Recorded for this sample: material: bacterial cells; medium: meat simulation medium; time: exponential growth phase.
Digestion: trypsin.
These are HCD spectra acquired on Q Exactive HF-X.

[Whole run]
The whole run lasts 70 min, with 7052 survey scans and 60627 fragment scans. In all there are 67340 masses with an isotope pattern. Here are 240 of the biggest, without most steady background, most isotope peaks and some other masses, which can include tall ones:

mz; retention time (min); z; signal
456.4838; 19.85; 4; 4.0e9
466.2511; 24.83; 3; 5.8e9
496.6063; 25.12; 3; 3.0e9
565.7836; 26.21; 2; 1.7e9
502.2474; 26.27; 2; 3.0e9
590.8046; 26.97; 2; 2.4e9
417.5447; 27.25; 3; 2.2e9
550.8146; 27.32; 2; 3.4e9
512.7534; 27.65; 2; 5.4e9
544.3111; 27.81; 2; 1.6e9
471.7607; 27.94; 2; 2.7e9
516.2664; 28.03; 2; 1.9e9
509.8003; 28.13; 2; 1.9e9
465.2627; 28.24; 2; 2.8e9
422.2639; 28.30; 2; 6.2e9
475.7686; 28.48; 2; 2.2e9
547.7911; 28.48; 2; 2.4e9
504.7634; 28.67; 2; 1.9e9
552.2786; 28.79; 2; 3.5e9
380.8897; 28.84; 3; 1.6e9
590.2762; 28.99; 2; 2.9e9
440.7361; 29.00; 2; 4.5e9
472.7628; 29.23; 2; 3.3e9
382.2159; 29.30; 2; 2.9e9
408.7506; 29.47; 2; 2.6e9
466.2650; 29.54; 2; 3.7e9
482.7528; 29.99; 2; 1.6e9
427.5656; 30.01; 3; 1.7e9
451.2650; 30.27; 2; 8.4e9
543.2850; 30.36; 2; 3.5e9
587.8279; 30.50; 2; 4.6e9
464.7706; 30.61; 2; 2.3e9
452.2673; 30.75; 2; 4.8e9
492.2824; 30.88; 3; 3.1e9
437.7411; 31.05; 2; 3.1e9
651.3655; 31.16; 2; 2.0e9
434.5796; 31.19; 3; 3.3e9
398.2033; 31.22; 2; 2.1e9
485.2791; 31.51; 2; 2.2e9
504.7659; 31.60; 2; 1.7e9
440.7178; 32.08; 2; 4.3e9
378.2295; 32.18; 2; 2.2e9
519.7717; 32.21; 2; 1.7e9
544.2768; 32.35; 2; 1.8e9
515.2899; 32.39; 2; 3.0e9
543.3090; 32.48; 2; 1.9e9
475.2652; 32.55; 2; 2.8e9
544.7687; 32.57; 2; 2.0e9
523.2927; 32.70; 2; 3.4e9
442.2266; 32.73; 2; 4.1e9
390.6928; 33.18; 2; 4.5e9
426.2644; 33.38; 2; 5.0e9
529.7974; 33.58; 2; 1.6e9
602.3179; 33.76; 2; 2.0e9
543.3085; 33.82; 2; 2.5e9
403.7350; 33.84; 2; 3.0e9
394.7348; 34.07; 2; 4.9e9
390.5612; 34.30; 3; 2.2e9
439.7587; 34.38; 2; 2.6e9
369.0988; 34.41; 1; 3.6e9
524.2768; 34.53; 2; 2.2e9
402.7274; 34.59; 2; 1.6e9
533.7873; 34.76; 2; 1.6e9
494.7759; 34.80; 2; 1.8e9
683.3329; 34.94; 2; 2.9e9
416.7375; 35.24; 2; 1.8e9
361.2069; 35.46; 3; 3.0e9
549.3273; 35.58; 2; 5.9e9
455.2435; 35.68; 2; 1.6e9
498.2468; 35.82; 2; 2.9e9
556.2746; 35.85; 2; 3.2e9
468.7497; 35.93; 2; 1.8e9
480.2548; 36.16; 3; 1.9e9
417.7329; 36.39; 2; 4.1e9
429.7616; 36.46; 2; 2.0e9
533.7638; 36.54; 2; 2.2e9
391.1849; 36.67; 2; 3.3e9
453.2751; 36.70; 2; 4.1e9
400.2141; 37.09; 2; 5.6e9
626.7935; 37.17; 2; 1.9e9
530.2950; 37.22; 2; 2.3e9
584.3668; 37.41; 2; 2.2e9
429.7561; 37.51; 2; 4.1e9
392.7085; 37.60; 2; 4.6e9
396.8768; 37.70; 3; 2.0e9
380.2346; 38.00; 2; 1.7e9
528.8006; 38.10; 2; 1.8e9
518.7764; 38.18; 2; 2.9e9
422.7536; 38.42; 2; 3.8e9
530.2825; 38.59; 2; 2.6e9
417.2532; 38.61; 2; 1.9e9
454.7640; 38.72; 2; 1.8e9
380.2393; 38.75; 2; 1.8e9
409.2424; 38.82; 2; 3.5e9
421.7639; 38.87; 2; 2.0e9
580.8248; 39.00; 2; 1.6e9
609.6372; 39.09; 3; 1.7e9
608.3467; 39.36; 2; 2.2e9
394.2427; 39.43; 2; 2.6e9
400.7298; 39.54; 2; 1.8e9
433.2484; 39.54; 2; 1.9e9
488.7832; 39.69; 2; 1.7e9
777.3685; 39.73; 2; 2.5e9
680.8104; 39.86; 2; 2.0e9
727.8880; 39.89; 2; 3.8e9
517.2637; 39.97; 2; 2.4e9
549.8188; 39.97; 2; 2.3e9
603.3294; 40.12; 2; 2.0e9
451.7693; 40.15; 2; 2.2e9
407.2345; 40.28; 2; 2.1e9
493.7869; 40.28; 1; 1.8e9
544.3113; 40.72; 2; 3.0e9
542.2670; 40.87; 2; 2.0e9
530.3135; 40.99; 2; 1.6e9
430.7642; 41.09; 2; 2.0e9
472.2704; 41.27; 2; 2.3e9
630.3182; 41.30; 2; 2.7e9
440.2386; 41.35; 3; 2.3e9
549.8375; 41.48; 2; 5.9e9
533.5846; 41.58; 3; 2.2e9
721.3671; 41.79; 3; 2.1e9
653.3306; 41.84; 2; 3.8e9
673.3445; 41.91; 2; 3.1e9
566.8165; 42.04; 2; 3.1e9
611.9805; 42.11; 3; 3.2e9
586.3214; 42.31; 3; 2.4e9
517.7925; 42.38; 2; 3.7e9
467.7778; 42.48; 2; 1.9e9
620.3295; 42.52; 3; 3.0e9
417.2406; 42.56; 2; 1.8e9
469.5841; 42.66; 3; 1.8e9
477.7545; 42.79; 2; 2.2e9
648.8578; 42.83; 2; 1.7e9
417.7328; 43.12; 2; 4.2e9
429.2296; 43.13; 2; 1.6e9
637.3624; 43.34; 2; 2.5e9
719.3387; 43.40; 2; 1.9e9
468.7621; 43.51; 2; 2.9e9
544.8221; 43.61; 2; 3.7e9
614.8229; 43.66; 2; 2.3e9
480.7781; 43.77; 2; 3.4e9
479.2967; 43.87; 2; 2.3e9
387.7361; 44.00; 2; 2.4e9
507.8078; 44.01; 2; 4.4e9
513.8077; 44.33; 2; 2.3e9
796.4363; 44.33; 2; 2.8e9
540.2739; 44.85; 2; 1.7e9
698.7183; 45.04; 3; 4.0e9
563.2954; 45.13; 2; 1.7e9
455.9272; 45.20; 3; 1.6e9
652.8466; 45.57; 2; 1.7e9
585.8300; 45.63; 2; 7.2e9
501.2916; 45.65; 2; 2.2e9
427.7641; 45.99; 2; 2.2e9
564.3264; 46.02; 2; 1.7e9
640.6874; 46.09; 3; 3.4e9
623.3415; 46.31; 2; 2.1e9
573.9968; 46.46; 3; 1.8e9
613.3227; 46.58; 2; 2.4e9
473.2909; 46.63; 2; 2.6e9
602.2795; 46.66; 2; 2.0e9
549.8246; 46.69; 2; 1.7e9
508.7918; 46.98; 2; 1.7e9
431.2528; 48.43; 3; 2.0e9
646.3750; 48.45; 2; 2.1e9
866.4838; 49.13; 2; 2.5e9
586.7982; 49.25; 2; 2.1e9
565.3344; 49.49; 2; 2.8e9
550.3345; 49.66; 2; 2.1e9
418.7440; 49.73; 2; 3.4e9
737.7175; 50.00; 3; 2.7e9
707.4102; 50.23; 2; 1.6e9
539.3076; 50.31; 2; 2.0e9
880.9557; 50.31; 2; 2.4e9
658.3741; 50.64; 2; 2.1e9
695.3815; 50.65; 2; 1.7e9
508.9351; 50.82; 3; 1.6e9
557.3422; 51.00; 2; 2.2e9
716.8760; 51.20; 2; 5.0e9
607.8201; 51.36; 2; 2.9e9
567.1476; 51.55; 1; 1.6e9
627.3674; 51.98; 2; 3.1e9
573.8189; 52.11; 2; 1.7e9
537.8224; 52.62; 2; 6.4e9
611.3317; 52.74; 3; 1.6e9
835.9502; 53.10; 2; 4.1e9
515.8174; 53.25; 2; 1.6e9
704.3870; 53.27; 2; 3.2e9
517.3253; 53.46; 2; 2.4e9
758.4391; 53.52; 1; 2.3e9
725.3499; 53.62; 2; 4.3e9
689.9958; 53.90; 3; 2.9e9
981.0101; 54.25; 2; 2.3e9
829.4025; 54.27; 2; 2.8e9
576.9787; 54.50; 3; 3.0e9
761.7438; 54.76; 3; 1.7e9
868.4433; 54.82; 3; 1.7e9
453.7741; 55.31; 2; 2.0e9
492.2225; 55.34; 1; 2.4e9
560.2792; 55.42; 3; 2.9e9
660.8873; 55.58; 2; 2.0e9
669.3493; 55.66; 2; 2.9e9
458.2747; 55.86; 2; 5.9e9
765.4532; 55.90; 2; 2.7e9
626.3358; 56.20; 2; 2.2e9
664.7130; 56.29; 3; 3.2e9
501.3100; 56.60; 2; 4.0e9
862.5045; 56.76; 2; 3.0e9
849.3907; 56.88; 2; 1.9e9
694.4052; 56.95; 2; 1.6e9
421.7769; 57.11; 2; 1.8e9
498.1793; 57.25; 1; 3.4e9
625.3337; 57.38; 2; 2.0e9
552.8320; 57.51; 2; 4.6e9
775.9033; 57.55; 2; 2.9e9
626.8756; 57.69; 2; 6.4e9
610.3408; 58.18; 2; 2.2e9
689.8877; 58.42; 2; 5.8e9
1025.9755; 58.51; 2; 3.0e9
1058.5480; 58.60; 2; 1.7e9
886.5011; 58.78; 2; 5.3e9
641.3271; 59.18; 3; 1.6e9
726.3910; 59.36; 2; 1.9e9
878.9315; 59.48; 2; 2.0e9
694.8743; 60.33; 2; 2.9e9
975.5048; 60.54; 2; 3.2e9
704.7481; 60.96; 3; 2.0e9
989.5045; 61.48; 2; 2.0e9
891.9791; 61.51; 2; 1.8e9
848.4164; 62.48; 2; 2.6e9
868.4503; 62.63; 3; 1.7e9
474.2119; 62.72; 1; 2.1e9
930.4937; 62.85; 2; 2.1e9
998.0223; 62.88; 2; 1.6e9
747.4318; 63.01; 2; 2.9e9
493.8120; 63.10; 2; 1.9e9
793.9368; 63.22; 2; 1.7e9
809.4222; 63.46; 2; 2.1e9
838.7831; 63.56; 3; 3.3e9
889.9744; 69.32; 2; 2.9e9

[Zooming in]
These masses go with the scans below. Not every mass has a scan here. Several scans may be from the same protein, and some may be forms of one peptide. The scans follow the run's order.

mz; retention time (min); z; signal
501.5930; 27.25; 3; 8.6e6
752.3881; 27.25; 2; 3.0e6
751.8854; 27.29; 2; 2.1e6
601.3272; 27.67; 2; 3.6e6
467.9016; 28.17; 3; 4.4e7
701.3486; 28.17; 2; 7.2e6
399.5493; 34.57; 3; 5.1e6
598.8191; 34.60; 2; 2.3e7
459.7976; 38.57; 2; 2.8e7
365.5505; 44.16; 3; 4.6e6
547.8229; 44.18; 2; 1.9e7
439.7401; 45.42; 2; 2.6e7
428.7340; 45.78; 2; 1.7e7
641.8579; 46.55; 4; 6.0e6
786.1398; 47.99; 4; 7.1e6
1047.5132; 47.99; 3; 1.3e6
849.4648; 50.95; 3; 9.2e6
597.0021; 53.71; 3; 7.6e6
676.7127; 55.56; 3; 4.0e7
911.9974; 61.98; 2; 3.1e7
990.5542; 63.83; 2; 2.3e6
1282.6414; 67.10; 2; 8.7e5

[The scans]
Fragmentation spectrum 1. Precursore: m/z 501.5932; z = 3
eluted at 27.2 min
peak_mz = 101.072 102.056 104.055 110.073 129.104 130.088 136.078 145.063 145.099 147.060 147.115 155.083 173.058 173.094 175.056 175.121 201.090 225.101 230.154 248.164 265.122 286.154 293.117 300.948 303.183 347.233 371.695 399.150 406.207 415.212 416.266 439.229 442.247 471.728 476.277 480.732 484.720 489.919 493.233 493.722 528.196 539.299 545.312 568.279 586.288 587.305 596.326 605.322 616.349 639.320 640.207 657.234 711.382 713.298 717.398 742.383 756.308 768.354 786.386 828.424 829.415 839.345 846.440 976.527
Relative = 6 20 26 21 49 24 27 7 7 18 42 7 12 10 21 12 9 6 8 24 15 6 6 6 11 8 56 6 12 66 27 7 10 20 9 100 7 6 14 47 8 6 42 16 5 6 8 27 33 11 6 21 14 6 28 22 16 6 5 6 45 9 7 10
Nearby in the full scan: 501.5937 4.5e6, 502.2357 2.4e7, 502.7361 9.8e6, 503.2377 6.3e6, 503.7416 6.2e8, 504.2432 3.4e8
Possible identities: {"EAKQEAETAELQR": 0.99}
Fragment ions:
415.212: y7-NH3^2+
829.415: y7-NH3
545.312: y4
616.349: y5
717.398: y6
416.266: y3
102.056: a1
568.279: b5-H2O
175.121: y1
639.320: b6-H2O
303.183: y2
173.094: a2
201.090: b2
846.440: y7
828.424: y7-H2O
101.072: imm. Q
286.154: y2-NH3
586.288: b5

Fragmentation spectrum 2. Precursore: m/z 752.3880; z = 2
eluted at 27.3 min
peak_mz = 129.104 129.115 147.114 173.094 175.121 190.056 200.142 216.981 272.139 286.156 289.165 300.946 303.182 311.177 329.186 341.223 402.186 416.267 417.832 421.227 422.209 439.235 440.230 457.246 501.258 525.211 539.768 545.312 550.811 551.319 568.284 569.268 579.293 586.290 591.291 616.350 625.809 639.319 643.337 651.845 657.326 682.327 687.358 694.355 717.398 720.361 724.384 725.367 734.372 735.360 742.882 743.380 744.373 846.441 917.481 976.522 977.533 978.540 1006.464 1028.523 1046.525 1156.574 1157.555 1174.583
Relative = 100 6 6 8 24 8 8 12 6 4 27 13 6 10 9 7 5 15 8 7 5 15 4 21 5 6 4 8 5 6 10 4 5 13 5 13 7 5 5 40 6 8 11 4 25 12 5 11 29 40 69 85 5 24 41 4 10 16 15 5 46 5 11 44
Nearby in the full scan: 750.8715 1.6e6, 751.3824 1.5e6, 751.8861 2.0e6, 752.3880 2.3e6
Possible identities: {"EAKQEAETAELQR picked at isotope +1": 0.99}
Fragment ions:
743.380: prec-H2O^2+ iso1
742.882: prec-H2O^2+
1046.525: y9
1174.583: y10
917.481: y8
651.845: y11^2+
717.398: y6
846.441: y7
175.121: y1
457.246: b4
439.235: b4-H2O
416.267: y3
616.350: y5
586.290: b5
687.358: y12^2+
1157.555: y10-NH3
568.284: b5-H2O
311.177: b3-H2O
329.186: b3
545.312: y4
200.142: internal AK
173.094: a2
303.182: y2
129.115: imm. R
657.326: b6
1028.523: y9-H2O
1156.574: y10-H2O
643.337: y11-NH3^2+
639.319: b6-H2O
569.268: b5-NH3
286.156: y2-NH3

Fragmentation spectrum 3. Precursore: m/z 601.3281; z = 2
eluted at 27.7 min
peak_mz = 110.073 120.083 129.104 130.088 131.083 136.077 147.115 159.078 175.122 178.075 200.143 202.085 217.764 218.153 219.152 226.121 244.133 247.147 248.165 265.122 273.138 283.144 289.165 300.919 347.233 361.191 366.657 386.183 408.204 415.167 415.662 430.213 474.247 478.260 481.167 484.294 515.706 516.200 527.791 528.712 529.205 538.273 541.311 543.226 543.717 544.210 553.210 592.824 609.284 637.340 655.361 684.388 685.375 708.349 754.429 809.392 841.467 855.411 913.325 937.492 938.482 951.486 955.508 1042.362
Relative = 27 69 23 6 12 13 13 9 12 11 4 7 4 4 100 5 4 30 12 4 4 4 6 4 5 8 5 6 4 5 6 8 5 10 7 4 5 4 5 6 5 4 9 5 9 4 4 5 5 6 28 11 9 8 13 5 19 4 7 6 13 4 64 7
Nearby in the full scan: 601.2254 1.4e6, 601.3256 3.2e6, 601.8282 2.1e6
Possible identities: {"FVNSVNGHVTK": 0.99}
Fragment ions:
219.152: a2
120.083: imm. F
955.508: y9
247.147: b2
655.361: y6
110.073: imm. H
129.104: y1-H2O
841.467: y8
147.115: y1
754.429: y7
938.482: y9-NH3
248.165: y2
478.260: y9^2+
541.311: y5
361.191: b3
430.213: b4-H2O
202.085: internal NS
130.088: y1-NH3
937.492: y9-H2O
527.791: y10^2+
347.233: y3
484.294: y4
855.411: b8
408.204: internal VNGH

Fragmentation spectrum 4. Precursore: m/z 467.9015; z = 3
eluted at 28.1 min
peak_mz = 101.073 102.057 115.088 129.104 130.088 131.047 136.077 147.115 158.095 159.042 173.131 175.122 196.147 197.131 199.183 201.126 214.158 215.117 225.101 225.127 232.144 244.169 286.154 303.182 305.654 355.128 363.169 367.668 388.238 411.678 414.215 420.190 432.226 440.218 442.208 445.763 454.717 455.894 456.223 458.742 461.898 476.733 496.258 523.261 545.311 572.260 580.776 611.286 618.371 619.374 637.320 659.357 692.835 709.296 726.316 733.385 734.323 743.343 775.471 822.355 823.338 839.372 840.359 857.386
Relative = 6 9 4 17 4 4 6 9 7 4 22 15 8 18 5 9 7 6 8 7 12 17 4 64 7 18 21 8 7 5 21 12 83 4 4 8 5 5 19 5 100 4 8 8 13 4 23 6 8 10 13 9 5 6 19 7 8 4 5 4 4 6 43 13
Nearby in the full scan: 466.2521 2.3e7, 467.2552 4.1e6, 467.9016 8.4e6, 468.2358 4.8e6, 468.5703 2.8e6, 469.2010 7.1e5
Possible identities: {"QLDRDDNIEAGR": 0.99}
Fragment ions:
461.898: prec-H2O^3+
432.226: y4
303.182: y3
840.359: b7-NH3
580.776: y10^2+
363.169: b6-H2O^2+
414.215: y4-H2O
726.316: b6-NH3
175.122: y1
857.386: b7
545.311: y5
637.320: y11^2+
232.144: y2
420.190: b7-H2O^2+
102.057: imm. E
659.357: y6
496.258: b4-NH3
523.261: y9^2+
158.095: y1-NH3
214.158: a2
305.654: b5-H2O^2+
225.127: b2-NH3
611.286: b5-NH3
101.073: a1
839.372: b7-H2O
215.117: y2-NH3
743.343: b6
476.733: b8-H2O^2+
286.154: y3-NH3
572.260: y10-NH3^2+

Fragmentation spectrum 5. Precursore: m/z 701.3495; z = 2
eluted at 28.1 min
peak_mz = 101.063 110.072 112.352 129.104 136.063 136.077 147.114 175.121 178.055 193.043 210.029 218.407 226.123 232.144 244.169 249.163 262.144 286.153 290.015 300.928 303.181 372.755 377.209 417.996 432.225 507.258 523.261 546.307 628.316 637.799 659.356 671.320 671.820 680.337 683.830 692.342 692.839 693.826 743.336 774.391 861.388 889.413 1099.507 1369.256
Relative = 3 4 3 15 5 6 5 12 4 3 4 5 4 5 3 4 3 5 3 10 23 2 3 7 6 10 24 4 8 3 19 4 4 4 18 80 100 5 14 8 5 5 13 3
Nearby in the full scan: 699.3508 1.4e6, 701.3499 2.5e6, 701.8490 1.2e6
Same neutral mass as scan 4, in a different charge state and at about the same time. Shared peaks include that scan's b6, y1, y2, y3, y4, y6 and y9^2+.
Possible identities: {"QLDRDDNIEAGR": 0.99}
Fragment ions:
692.839: prec-NH3^2+
692.342: prec-H2O^2+
523.261: y9^2+
303.181: y3
659.356: y6
743.336: b6
1099.507: b9
175.121: y1
774.391: y7
628.316: b5
432.225: y4
232.144: y2
286.153: y3-NH3
889.413: y8

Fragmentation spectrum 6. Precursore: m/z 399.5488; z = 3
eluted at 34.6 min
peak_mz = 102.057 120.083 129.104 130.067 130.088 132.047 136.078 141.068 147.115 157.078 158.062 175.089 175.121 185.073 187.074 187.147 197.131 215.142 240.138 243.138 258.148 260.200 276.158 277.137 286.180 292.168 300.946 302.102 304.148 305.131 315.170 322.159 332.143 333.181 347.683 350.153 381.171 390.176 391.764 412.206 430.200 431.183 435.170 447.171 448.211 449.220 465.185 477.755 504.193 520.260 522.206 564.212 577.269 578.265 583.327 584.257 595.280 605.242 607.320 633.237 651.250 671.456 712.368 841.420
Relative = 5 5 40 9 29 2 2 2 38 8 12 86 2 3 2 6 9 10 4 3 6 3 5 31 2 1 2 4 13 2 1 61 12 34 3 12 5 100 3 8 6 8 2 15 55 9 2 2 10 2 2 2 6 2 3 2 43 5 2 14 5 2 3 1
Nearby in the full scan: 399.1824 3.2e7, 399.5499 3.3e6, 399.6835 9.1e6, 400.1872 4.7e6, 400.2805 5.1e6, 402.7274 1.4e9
Possible identities: {"ELLEEGHEIK": 0.90}
Fragment ions:
129.104: y1-H2O
147.115: y1
130.088: y1-NH3
215.142: a2
412.206: y7-H2O^2+
102.057: a1
347.683: y6-H2O^2+
712.368: y6
243.138: b2
260.200: y2
583.327: y5
477.755: y8^2+
841.420: y7
292.168: y5^2+

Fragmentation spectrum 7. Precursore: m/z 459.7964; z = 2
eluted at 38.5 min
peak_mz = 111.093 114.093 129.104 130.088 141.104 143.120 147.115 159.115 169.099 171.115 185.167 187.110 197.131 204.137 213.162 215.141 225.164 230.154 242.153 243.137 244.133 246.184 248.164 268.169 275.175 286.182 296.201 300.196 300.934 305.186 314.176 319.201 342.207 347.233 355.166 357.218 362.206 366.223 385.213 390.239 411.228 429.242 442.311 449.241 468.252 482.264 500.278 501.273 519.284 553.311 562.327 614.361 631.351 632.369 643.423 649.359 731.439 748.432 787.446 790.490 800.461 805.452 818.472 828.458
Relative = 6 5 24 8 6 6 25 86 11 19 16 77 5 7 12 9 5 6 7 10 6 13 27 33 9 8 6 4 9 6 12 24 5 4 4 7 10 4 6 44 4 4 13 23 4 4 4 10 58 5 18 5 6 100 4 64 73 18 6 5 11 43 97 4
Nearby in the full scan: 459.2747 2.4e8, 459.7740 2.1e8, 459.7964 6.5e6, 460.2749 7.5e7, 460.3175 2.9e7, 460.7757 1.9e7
Possible identities: none found

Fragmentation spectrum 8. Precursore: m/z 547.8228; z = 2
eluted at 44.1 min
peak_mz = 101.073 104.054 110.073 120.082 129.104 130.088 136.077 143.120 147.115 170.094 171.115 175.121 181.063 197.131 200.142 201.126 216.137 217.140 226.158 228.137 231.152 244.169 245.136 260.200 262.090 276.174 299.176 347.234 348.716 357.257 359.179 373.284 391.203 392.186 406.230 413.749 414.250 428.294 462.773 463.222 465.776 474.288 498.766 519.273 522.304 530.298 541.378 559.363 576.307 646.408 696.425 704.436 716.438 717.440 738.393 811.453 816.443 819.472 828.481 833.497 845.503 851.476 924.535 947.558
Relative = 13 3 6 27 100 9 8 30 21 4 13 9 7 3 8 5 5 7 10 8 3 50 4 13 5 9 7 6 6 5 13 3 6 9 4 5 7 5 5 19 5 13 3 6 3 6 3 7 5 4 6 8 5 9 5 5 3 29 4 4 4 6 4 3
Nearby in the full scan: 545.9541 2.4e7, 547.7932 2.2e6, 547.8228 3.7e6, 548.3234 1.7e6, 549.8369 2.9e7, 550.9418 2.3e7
Possible identities: {"FKDYIALPK": 0.99}
Fragment ions:
129.104: y1-H2O
244.169: y2
819.472: y7
120.082: imm. F
147.115: y1
463.222: internal DYIA
474.288: y8^2+
226.158: y2-H2O
392.186: internal DYI
276.174: b2
130.088: y1-NH3
136.077: imm. Y
391.203: b3
851.476: b7
738.393: b6
428.294: y4
357.257: y3
465.776: y8-NH3^2+
541.378: y5

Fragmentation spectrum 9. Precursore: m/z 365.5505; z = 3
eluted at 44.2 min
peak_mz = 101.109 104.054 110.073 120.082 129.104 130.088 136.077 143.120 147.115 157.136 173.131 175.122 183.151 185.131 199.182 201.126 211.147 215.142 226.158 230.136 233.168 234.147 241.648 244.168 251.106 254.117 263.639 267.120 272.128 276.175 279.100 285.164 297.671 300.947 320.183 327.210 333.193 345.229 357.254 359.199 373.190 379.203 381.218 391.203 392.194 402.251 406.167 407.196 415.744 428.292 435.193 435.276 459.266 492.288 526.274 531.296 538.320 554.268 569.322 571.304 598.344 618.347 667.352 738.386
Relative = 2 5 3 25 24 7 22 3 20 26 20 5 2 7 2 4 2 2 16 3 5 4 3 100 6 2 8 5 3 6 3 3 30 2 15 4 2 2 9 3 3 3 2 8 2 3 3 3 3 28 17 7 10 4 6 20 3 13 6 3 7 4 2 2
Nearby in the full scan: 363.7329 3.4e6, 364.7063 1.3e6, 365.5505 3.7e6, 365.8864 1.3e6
The same neutral mass as scan 8, at another charge and at about the same time. Recurring here: scan 8's b2, b3, b6, y1, y2, y3 and y4.
Possible identities: {"FKDYIALPK": 0.99}
Fragment ions:
244.168: y2
428.292: y4
157.136: internal IA-CO
120.082: imm. F
129.104: y1-H2O
136.077: imm. Y
147.115: y1
226.158: y2-H2O
554.268: b4
357.254: y3
391.203: b3
185.131: internal IA
130.088: y1-NH3
251.106: internal DY-CO
526.274: a4
276.175: b2
373.190: b3-H2O
279.100: internal DY
407.196: internal KDY
101.109: imm. K
183.151: internal LP-CO
738.386: b6
667.352: b5
211.147: internal LP

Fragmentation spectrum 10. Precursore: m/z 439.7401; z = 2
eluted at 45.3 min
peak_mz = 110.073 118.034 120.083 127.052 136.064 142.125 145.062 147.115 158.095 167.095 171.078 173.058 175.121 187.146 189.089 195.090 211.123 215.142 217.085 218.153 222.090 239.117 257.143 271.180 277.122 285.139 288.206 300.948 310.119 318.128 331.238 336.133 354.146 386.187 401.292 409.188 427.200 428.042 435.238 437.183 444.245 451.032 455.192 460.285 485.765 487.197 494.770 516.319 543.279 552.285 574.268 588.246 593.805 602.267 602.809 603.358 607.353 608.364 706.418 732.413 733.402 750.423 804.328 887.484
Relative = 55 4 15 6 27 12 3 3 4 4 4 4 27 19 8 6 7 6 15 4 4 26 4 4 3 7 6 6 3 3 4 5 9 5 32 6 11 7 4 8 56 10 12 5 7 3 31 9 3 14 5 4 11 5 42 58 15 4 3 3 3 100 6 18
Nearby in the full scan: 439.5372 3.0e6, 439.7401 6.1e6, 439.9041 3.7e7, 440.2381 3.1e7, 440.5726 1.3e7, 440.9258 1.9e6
Possible identities: {"GDVFELAK": 0.90}
Fragment ions:
607.353: y5
120.083: imm. F
460.285: y4
331.238: y3
173.058: b2
218.153: y2
706.418: y6
147.115: y1
145.062: a2

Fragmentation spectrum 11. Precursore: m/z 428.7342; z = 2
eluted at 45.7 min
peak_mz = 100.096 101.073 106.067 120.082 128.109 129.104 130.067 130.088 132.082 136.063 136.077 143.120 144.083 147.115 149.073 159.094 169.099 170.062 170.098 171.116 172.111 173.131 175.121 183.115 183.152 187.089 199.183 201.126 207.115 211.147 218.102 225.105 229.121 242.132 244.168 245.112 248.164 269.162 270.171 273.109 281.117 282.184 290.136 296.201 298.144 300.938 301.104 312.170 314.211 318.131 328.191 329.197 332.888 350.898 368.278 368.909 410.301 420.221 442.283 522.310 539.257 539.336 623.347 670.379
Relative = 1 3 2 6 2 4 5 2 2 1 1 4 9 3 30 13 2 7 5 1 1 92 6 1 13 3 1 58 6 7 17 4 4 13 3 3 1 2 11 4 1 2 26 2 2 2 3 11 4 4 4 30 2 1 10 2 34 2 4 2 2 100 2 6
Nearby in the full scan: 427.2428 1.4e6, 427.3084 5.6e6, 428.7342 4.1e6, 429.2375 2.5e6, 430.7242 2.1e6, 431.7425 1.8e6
Possible identities: {"WMPLPGR": 0.99}
Fragment ions:
539.336: y5
329.197: y3
290.136: a2
159.094: imm. W
270.171: y5^2+
312.170: y3-NH3
670.379: y6
175.121: y1
442.283: y4
318.131: b2
420.221: prec-NH3^2+
522.310: y5-NH3

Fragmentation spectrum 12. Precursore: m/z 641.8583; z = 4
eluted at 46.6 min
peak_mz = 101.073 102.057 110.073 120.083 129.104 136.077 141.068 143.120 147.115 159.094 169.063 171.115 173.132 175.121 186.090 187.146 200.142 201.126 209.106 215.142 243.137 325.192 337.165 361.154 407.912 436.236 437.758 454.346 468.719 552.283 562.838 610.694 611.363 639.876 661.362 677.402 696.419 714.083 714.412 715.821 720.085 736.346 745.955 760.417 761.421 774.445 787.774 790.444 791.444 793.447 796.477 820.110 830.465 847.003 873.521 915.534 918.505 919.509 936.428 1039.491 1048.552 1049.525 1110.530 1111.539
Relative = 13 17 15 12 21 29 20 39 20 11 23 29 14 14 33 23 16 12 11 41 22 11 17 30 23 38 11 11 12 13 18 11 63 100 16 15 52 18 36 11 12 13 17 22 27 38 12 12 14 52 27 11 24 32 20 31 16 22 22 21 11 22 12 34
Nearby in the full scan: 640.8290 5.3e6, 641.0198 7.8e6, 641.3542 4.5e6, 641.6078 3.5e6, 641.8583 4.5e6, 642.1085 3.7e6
Possible identities: {"ANGYQSLHTTVIGPGGRPLEVQIR picked at isotope +1": 0.90}
Fragment ions:
639.876: y12^2+
611.363: y11^2+
696.419: y13^2+
793.447: y22^3+
774.445: y21^3+
186.090: b2
847.003: y16^2+
915.534: y17^2+
136.077: imm. Y
796.477: y15^2+
407.912: y11^3+
169.063: b2-NH3
562.838: y10^2+
745.955: y14^2+
102.057: imm. E
677.402: y19^3+
110.073: imm. H
175.121: y1
101.073: imm. Q
720.085: y20^3+
325.192: internal IGPG
610.694: y17^3+

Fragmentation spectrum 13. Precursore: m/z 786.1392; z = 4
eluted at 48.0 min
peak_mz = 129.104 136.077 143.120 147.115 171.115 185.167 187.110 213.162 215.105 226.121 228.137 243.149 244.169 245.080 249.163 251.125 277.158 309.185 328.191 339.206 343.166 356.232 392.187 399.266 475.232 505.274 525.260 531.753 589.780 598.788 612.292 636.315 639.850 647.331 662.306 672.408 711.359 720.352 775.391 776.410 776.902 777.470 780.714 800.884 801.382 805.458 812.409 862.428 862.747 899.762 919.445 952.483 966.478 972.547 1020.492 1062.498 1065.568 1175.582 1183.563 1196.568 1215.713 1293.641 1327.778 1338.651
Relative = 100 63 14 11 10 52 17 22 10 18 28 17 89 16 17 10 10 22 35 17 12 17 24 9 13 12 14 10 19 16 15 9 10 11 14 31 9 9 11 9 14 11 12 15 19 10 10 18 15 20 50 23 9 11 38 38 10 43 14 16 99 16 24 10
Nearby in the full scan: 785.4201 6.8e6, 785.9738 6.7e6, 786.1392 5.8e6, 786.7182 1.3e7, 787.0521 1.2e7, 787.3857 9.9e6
Possible identities: {"LVDVQWENEEGLKPNYDADLTVHGENR picked at isotope +1": 0.50, "LVDVQWEDEEGLKPNYDADLTVHGENR": 0.40}
Another sequence also explains some of the peaks.
Fragment ions, assuming the first:
136.077: imm. Y
185.167: a2
328.191: b3
213.162: b2
801.382: y14^2+ iso1
800.884: y14^2+
612.292: y5
862.747: y22^3+
475.232: y4
812.409: y7
711.359: y6
966.478: b8-H2O
Another precursor seems to contribute: AVQEAHPDVDIYTGSLDDGLDK/3 at m/z 786.72, with y1 147.115, b2 171.115, b6 636.315, y6 662.306, y7 775.391, y8 862.428, y9 919.445, y10 1020.492, b10 1062.498, b11 1175.582, y11 1183.563, b12 1338.651

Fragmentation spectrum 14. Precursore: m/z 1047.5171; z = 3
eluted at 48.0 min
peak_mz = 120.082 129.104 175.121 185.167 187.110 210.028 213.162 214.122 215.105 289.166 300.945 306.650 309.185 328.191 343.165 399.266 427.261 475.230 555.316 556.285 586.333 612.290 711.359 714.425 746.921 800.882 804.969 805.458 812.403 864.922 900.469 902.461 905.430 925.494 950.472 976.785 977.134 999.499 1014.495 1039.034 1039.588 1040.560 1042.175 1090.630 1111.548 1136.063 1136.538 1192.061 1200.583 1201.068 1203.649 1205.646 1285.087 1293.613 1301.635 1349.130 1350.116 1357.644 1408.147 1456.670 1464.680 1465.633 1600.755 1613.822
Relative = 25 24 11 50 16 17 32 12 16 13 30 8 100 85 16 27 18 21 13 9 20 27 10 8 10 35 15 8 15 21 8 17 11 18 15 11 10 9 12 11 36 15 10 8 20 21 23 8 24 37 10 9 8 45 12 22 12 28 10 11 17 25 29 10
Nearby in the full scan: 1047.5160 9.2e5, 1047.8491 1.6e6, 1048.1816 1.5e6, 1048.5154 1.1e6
Possible identities: {"LVDVQWENEEGLKPNYDADLTVHGENR": 0.99}
Fragment ions:
328.191: b3
185.167: a2
1293.613: y22^2+
800.882: y14^2+
213.162: b2
1600.755: y14
1357.644: y23^2+
399.266: a4
612.290: y5
1200.583: y21^2+
1349.130: y23-NH3^2+
864.922: y15^2+
1136.063: y20^2+
475.230: y4
1111.548: y10
427.261: b4
925.494: y8
1464.680: y25^2+
215.105: internal VD
343.165: internal DVQ
187.110: internal VD-CO
812.403: y7
555.316: b5
289.166: y2
1014.495: y18^2+
175.121: y1
711.359: y6
556.285: y10^2+
1192.061: y21-NH3^2+
306.650: y5^2+
1285.087: y22-NH3^2+

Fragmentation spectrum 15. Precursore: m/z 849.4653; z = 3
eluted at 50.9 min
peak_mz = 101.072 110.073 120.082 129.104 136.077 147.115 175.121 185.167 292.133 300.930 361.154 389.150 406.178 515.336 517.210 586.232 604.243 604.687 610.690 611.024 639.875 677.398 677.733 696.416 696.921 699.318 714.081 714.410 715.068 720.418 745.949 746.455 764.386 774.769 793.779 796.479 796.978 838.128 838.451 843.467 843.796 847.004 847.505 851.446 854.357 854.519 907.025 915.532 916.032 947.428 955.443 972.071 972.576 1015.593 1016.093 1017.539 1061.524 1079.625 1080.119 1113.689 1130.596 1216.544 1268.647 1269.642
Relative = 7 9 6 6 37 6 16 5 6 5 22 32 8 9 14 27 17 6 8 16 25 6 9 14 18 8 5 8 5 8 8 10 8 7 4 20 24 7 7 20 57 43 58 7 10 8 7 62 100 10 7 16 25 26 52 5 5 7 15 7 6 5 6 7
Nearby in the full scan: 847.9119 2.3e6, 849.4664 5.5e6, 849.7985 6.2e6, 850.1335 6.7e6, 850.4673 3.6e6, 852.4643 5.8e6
Possible identities: {"AN(-nh3)GYQSLHTTVIGPGGRPLEVQIR": 0.65}
Fragment ions:
916.032: y17^2+ iso1
915.532: y17^2+
847.505: y16^2+ iso1
843.796: prec-NH3^3+
1016.093: y19^2+ iso1
847.004: y16^2+
136.077: imm. Y
389.150: b4
586.232: b6-H2O
1015.593: y19^2+
639.875: y12^2+
972.576: y18^2+ iso1
796.978: y15^2+ iso1
361.154: a4
843.467: prec-H2O^3+
796.479: y15^2+
696.921: y13^2+ iso1
604.243: b6
175.121: y1
972.071: y18^2+
1080.119: y20^2+ iso1
696.416: y13^2+
517.210: b5
746.455: y14^2+ iso1
515.336: y4
110.073: imm. H
854.519: y7
699.318: b7-H2O
745.949: y14^2+
1079.625: y20^2+
1269.642: b12 iso1
101.072: imm. Q
955.443: b9
907.025: y17-NH3^2+
292.133: internal YQ
1268.647: b12

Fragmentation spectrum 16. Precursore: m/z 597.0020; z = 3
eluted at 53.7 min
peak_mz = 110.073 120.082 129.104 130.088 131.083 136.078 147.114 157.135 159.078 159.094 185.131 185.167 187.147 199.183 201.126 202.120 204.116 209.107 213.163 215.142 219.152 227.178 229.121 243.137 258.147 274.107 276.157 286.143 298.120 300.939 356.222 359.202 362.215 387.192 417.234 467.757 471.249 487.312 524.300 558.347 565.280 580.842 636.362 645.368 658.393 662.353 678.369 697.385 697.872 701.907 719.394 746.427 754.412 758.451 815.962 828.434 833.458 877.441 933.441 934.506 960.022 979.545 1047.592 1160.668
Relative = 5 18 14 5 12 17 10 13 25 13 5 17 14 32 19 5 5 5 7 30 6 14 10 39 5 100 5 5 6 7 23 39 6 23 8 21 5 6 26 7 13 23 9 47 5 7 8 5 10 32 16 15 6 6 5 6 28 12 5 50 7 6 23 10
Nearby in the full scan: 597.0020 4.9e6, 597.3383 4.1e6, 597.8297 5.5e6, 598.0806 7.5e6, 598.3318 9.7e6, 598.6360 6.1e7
Possible identities: {"TGDIIEIITSTSAKPSR": 0.99}
Fragment ions:
274.107: b3
934.506: y9
243.137: internal IE
701.907: y13^2+
199.183: internal II-CO
215.142: internal IT
833.458: y8
524.300: y10^2+
159.078: b2
580.842: y11^2+
356.222: internal IIE
387.192: b4
1047.592: y10
467.757: y9^2+
201.126: internal DI-CO
746.427: y7
187.147: internal IT-CO
227.178: internal II
131.083: a2
229.121: internal DI
1160.668: y11
636.362: y12-H2O^2+
417.234: y8^2+
558.347: y5
758.451: y14^2+
286.143: internal GDI
471.249: internal DIIE
815.962: y15^2+

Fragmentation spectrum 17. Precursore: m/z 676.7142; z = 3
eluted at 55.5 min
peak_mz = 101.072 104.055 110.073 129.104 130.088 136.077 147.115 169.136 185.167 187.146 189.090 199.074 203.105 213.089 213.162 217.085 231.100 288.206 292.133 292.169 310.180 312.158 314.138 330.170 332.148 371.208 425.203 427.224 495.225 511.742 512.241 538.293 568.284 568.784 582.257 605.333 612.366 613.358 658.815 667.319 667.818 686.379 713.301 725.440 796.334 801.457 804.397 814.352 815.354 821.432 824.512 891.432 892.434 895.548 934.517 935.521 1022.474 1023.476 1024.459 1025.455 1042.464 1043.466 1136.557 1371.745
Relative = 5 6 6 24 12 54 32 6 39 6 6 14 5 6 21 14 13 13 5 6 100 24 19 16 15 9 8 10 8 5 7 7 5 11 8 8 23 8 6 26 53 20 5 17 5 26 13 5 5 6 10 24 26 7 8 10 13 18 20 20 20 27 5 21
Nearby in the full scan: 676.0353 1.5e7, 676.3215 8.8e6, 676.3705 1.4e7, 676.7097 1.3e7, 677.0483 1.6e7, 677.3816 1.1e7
Possible identities: {"VLTETIPDTYAVLGAIHSK": 0.90}
Fragment ions:
136.077: imm. Y
185.167: a2
147.115: y1
129.104: y1-H2O
1371.745: y13
213.162: b2
686.379: y13^2+
314.138: internal PDT
725.440: y7
332.148: internal TET
130.088: y1-NH3
824.512: y8
427.224: internal TIPD
371.208: y3
895.548: y9
110.073: imm. H

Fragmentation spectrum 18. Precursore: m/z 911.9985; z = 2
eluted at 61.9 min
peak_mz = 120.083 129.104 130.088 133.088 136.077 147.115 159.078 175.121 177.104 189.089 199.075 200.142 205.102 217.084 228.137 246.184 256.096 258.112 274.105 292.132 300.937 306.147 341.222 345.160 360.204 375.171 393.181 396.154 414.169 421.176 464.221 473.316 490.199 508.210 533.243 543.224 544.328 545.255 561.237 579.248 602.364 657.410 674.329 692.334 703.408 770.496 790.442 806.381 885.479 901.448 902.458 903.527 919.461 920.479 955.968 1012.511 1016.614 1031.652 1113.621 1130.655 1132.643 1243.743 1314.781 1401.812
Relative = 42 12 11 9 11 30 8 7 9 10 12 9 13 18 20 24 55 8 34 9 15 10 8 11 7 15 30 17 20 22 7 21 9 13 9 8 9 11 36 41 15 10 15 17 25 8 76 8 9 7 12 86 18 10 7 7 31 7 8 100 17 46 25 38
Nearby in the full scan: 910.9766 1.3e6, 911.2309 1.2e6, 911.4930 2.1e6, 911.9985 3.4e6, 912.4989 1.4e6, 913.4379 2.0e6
Possible identities: {"DTGFSAINILSTENLVK picked at isotope +1": 0.99}
Fragment ions:
1130.655: y10
903.527: y8
790.442: y7
256.096: b3-H2O
1243.743: y11
120.083: imm. F
579.248: b6
1401.812: y13
561.237: b6-H2O
274.105: b3
1016.614: y9
147.115: y1
393.181: a4
1314.781: y12
703.408: y6
246.184: y2
421.176: b4
473.316: y4
228.137: internal IN
919.461: b9
217.084: b2
692.334: b7
674.329: b7-H2O
602.364: y5
508.210: b5
199.075: b2-H2O
902.458: b9-H2O iso1
129.104: y1-H2O
130.088: y1-NH3
189.089: a2
306.147: internal TGF
200.142: internal IN-CO
490.199: b5-H2O
292.132: internal GFS
341.222: internal INI
806.381: b8
159.078: internal TG
1113.621: y10-NH3
901.448: b9-H2O

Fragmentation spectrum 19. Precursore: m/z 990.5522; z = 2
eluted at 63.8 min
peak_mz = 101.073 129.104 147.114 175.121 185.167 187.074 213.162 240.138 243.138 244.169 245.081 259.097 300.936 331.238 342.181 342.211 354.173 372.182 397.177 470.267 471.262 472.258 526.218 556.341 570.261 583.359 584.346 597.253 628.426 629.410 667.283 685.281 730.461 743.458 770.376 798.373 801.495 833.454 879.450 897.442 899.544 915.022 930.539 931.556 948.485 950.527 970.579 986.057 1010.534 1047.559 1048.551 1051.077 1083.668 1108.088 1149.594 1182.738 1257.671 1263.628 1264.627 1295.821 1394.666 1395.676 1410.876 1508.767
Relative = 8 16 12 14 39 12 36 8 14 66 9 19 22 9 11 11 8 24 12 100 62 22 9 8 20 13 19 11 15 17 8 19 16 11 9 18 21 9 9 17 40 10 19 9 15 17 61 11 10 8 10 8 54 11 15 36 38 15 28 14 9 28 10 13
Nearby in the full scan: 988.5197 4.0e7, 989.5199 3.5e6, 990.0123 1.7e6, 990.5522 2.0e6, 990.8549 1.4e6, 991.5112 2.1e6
Possible identities: {"(pyro)-QKGSADDIVIAGVDNLLIR": 0.99}
Fragment ions:
970.579: y9
1083.668: y10
899.544: y8
1182.738: y11
570.261: b6
685.281: b7
798.373: b8
897.442: b9
628.426: y5
175.121: y1
1295.821: y12
583.359: y11-NH3^2+
743.458: y6
1010.534: b10
770.376: a8
667.283: b7-H2O
101.073: imm. Q
240.138: b2
Another precursor seems to contribute: VIEELMDTVDSYIPEPK/2 at m/z 989.50, with y1 147.114, b2 213.162, y2 244.169, y4 470.267, y7 833.454, y8 948.485, y11 1263.628, y12 1394.666

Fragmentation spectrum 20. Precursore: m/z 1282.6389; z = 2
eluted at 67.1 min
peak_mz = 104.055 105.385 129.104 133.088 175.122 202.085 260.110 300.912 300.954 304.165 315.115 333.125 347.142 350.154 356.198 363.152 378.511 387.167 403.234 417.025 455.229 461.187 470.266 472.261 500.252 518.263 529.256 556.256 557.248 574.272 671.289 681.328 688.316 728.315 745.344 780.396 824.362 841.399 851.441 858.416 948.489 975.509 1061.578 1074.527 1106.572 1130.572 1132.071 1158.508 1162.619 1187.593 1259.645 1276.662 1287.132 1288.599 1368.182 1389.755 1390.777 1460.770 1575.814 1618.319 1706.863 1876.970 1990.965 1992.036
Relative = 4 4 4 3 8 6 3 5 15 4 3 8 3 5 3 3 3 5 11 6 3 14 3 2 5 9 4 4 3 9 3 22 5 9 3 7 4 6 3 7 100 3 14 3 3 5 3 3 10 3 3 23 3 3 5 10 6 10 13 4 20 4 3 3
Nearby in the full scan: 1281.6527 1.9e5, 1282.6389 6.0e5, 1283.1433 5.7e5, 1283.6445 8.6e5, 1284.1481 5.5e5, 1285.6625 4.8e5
Possible identities: {"NSMQLNGIMDALNTLPAVYDVER": 0.99}
Fragment ions:
948.489: y8
1276.662: y11
681.328: y5
1706.863: y15
1061.578: y9
461.187: b4
1575.814: y14
403.234: y3
1389.755: y12
1162.619: y10
518.263: y4
574.272: b5
728.315: b7-NH3
333.125: b3
175.122: y1
780.396: y6
858.416: b8
841.399: b8-NH3
202.085: b2
688.316: b6
500.252: y4-H2O
304.165: y2
1876.970: y17
556.256: b5-H2O
104.055: imm. M
1259.645: y11-NH3
851.441: y7
1158.508: b11-NH3
557.248: b5-NH3
671.289: b6-NH3
347.142: internal SMQ
260.110: internal MQ
356.198: internal QLN
745.344: b7
315.115: b3-H2O

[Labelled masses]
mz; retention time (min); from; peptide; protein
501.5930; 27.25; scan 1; EAKQEAETAELQR; GTP diphosphokinase (A0AB35FWK3)
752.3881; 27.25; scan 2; EAKQEAETAELQR picked at isotope +1; GTP diphosphokinase (A0AB35FWK3)
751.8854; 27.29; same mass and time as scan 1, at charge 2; EAKQEAETAELQR; GTP diphosphokinase (A0AB35FWK3)
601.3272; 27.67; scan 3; FVNSVNGHVTK; GTP diphosphokinase (A0AB35FWK3)
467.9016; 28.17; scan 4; QLDRDDNIEAGR; GTP diphosphokinase (A0AB35FWK3)
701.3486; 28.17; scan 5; QLDRDDNIEAGR; GTP diphosphokinase (A0AB35FWK3)
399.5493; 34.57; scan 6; ELLEEGHEIK; GTP diphosphokinase (A0AB35FWK3)
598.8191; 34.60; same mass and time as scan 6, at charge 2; ELLEEGHEIK; GTP diphosphokinase (A0AB35FWK3)
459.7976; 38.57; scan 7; unlabelled; -
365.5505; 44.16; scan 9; FKDYIALPK; GTP diphosphokinase (A0AB35FWK3)
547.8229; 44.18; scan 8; FKDYIALPK; GTP diphosphokinase (A0AB35FWK3)
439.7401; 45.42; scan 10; GDVFELAK; GTP diphosphokinase (A0AB35FWK3)
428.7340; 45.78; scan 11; WMPLPGR; GTP diphosphokinase (A0AB35FWK3)
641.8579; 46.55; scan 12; ANGYQSLHTTVIGPGGRPLEVQIR picked at isotope +1; GTP diphosphokinase (A0AB35FWK3)
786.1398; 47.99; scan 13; LVDVQWENEEGLKPNYDADLTVHGENR picked at isotope +1 (only a guess); GTP diphosphokinase (A0AB35FWK3), if the peptide is right
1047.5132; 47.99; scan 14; LVDVQWENEEGLKPNYDADLTVHGENR; GTP diphosphokinase (A0AB35FWK3)
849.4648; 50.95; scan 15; AN(-nh3)GYQSLHTTVIGPGGRPLEVQIR (uncertain); GTP diphosphokinase (A0AB35FWK3), if the peptide is right
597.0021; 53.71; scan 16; TGDIIEIITSTSAKPSR; GTP diphosphokinase (A0AB35FWK3)
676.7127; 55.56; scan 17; VLTETIPDTYAVLGAIHSK; GTP diphosphokinase (A0AB35FWK3)
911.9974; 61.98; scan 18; DTGFSAINILSTENLVK picked at isotope +1; GTP diphosphokinase (A0AB35FWK3)
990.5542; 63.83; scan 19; (pyro)-QKGSADDIVIAGVDNLLIR; GTP diphosphokinase (A0AB35FWK3)
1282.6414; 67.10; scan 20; NSMQLNGIMDALNTLPAVYDVER; GTP diphosphokinase (A0AB35FWK3)

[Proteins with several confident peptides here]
- Scans 1, 2, 3, 4, 5, 6, 8, 9, 10, 11, 12, 14, 16, 17, 18, 19 and 20: 14 peptides of GTP diphosphokinase (KII88_00940, A0AB35FWK3). These scans cover residues 271-329, 406-413, 450-466, 487-498, 507-523, 560-582, 592-610, 653-679, 696-706 and 720-742 of its 745 residues. Scans 13 and 15 may belong here too.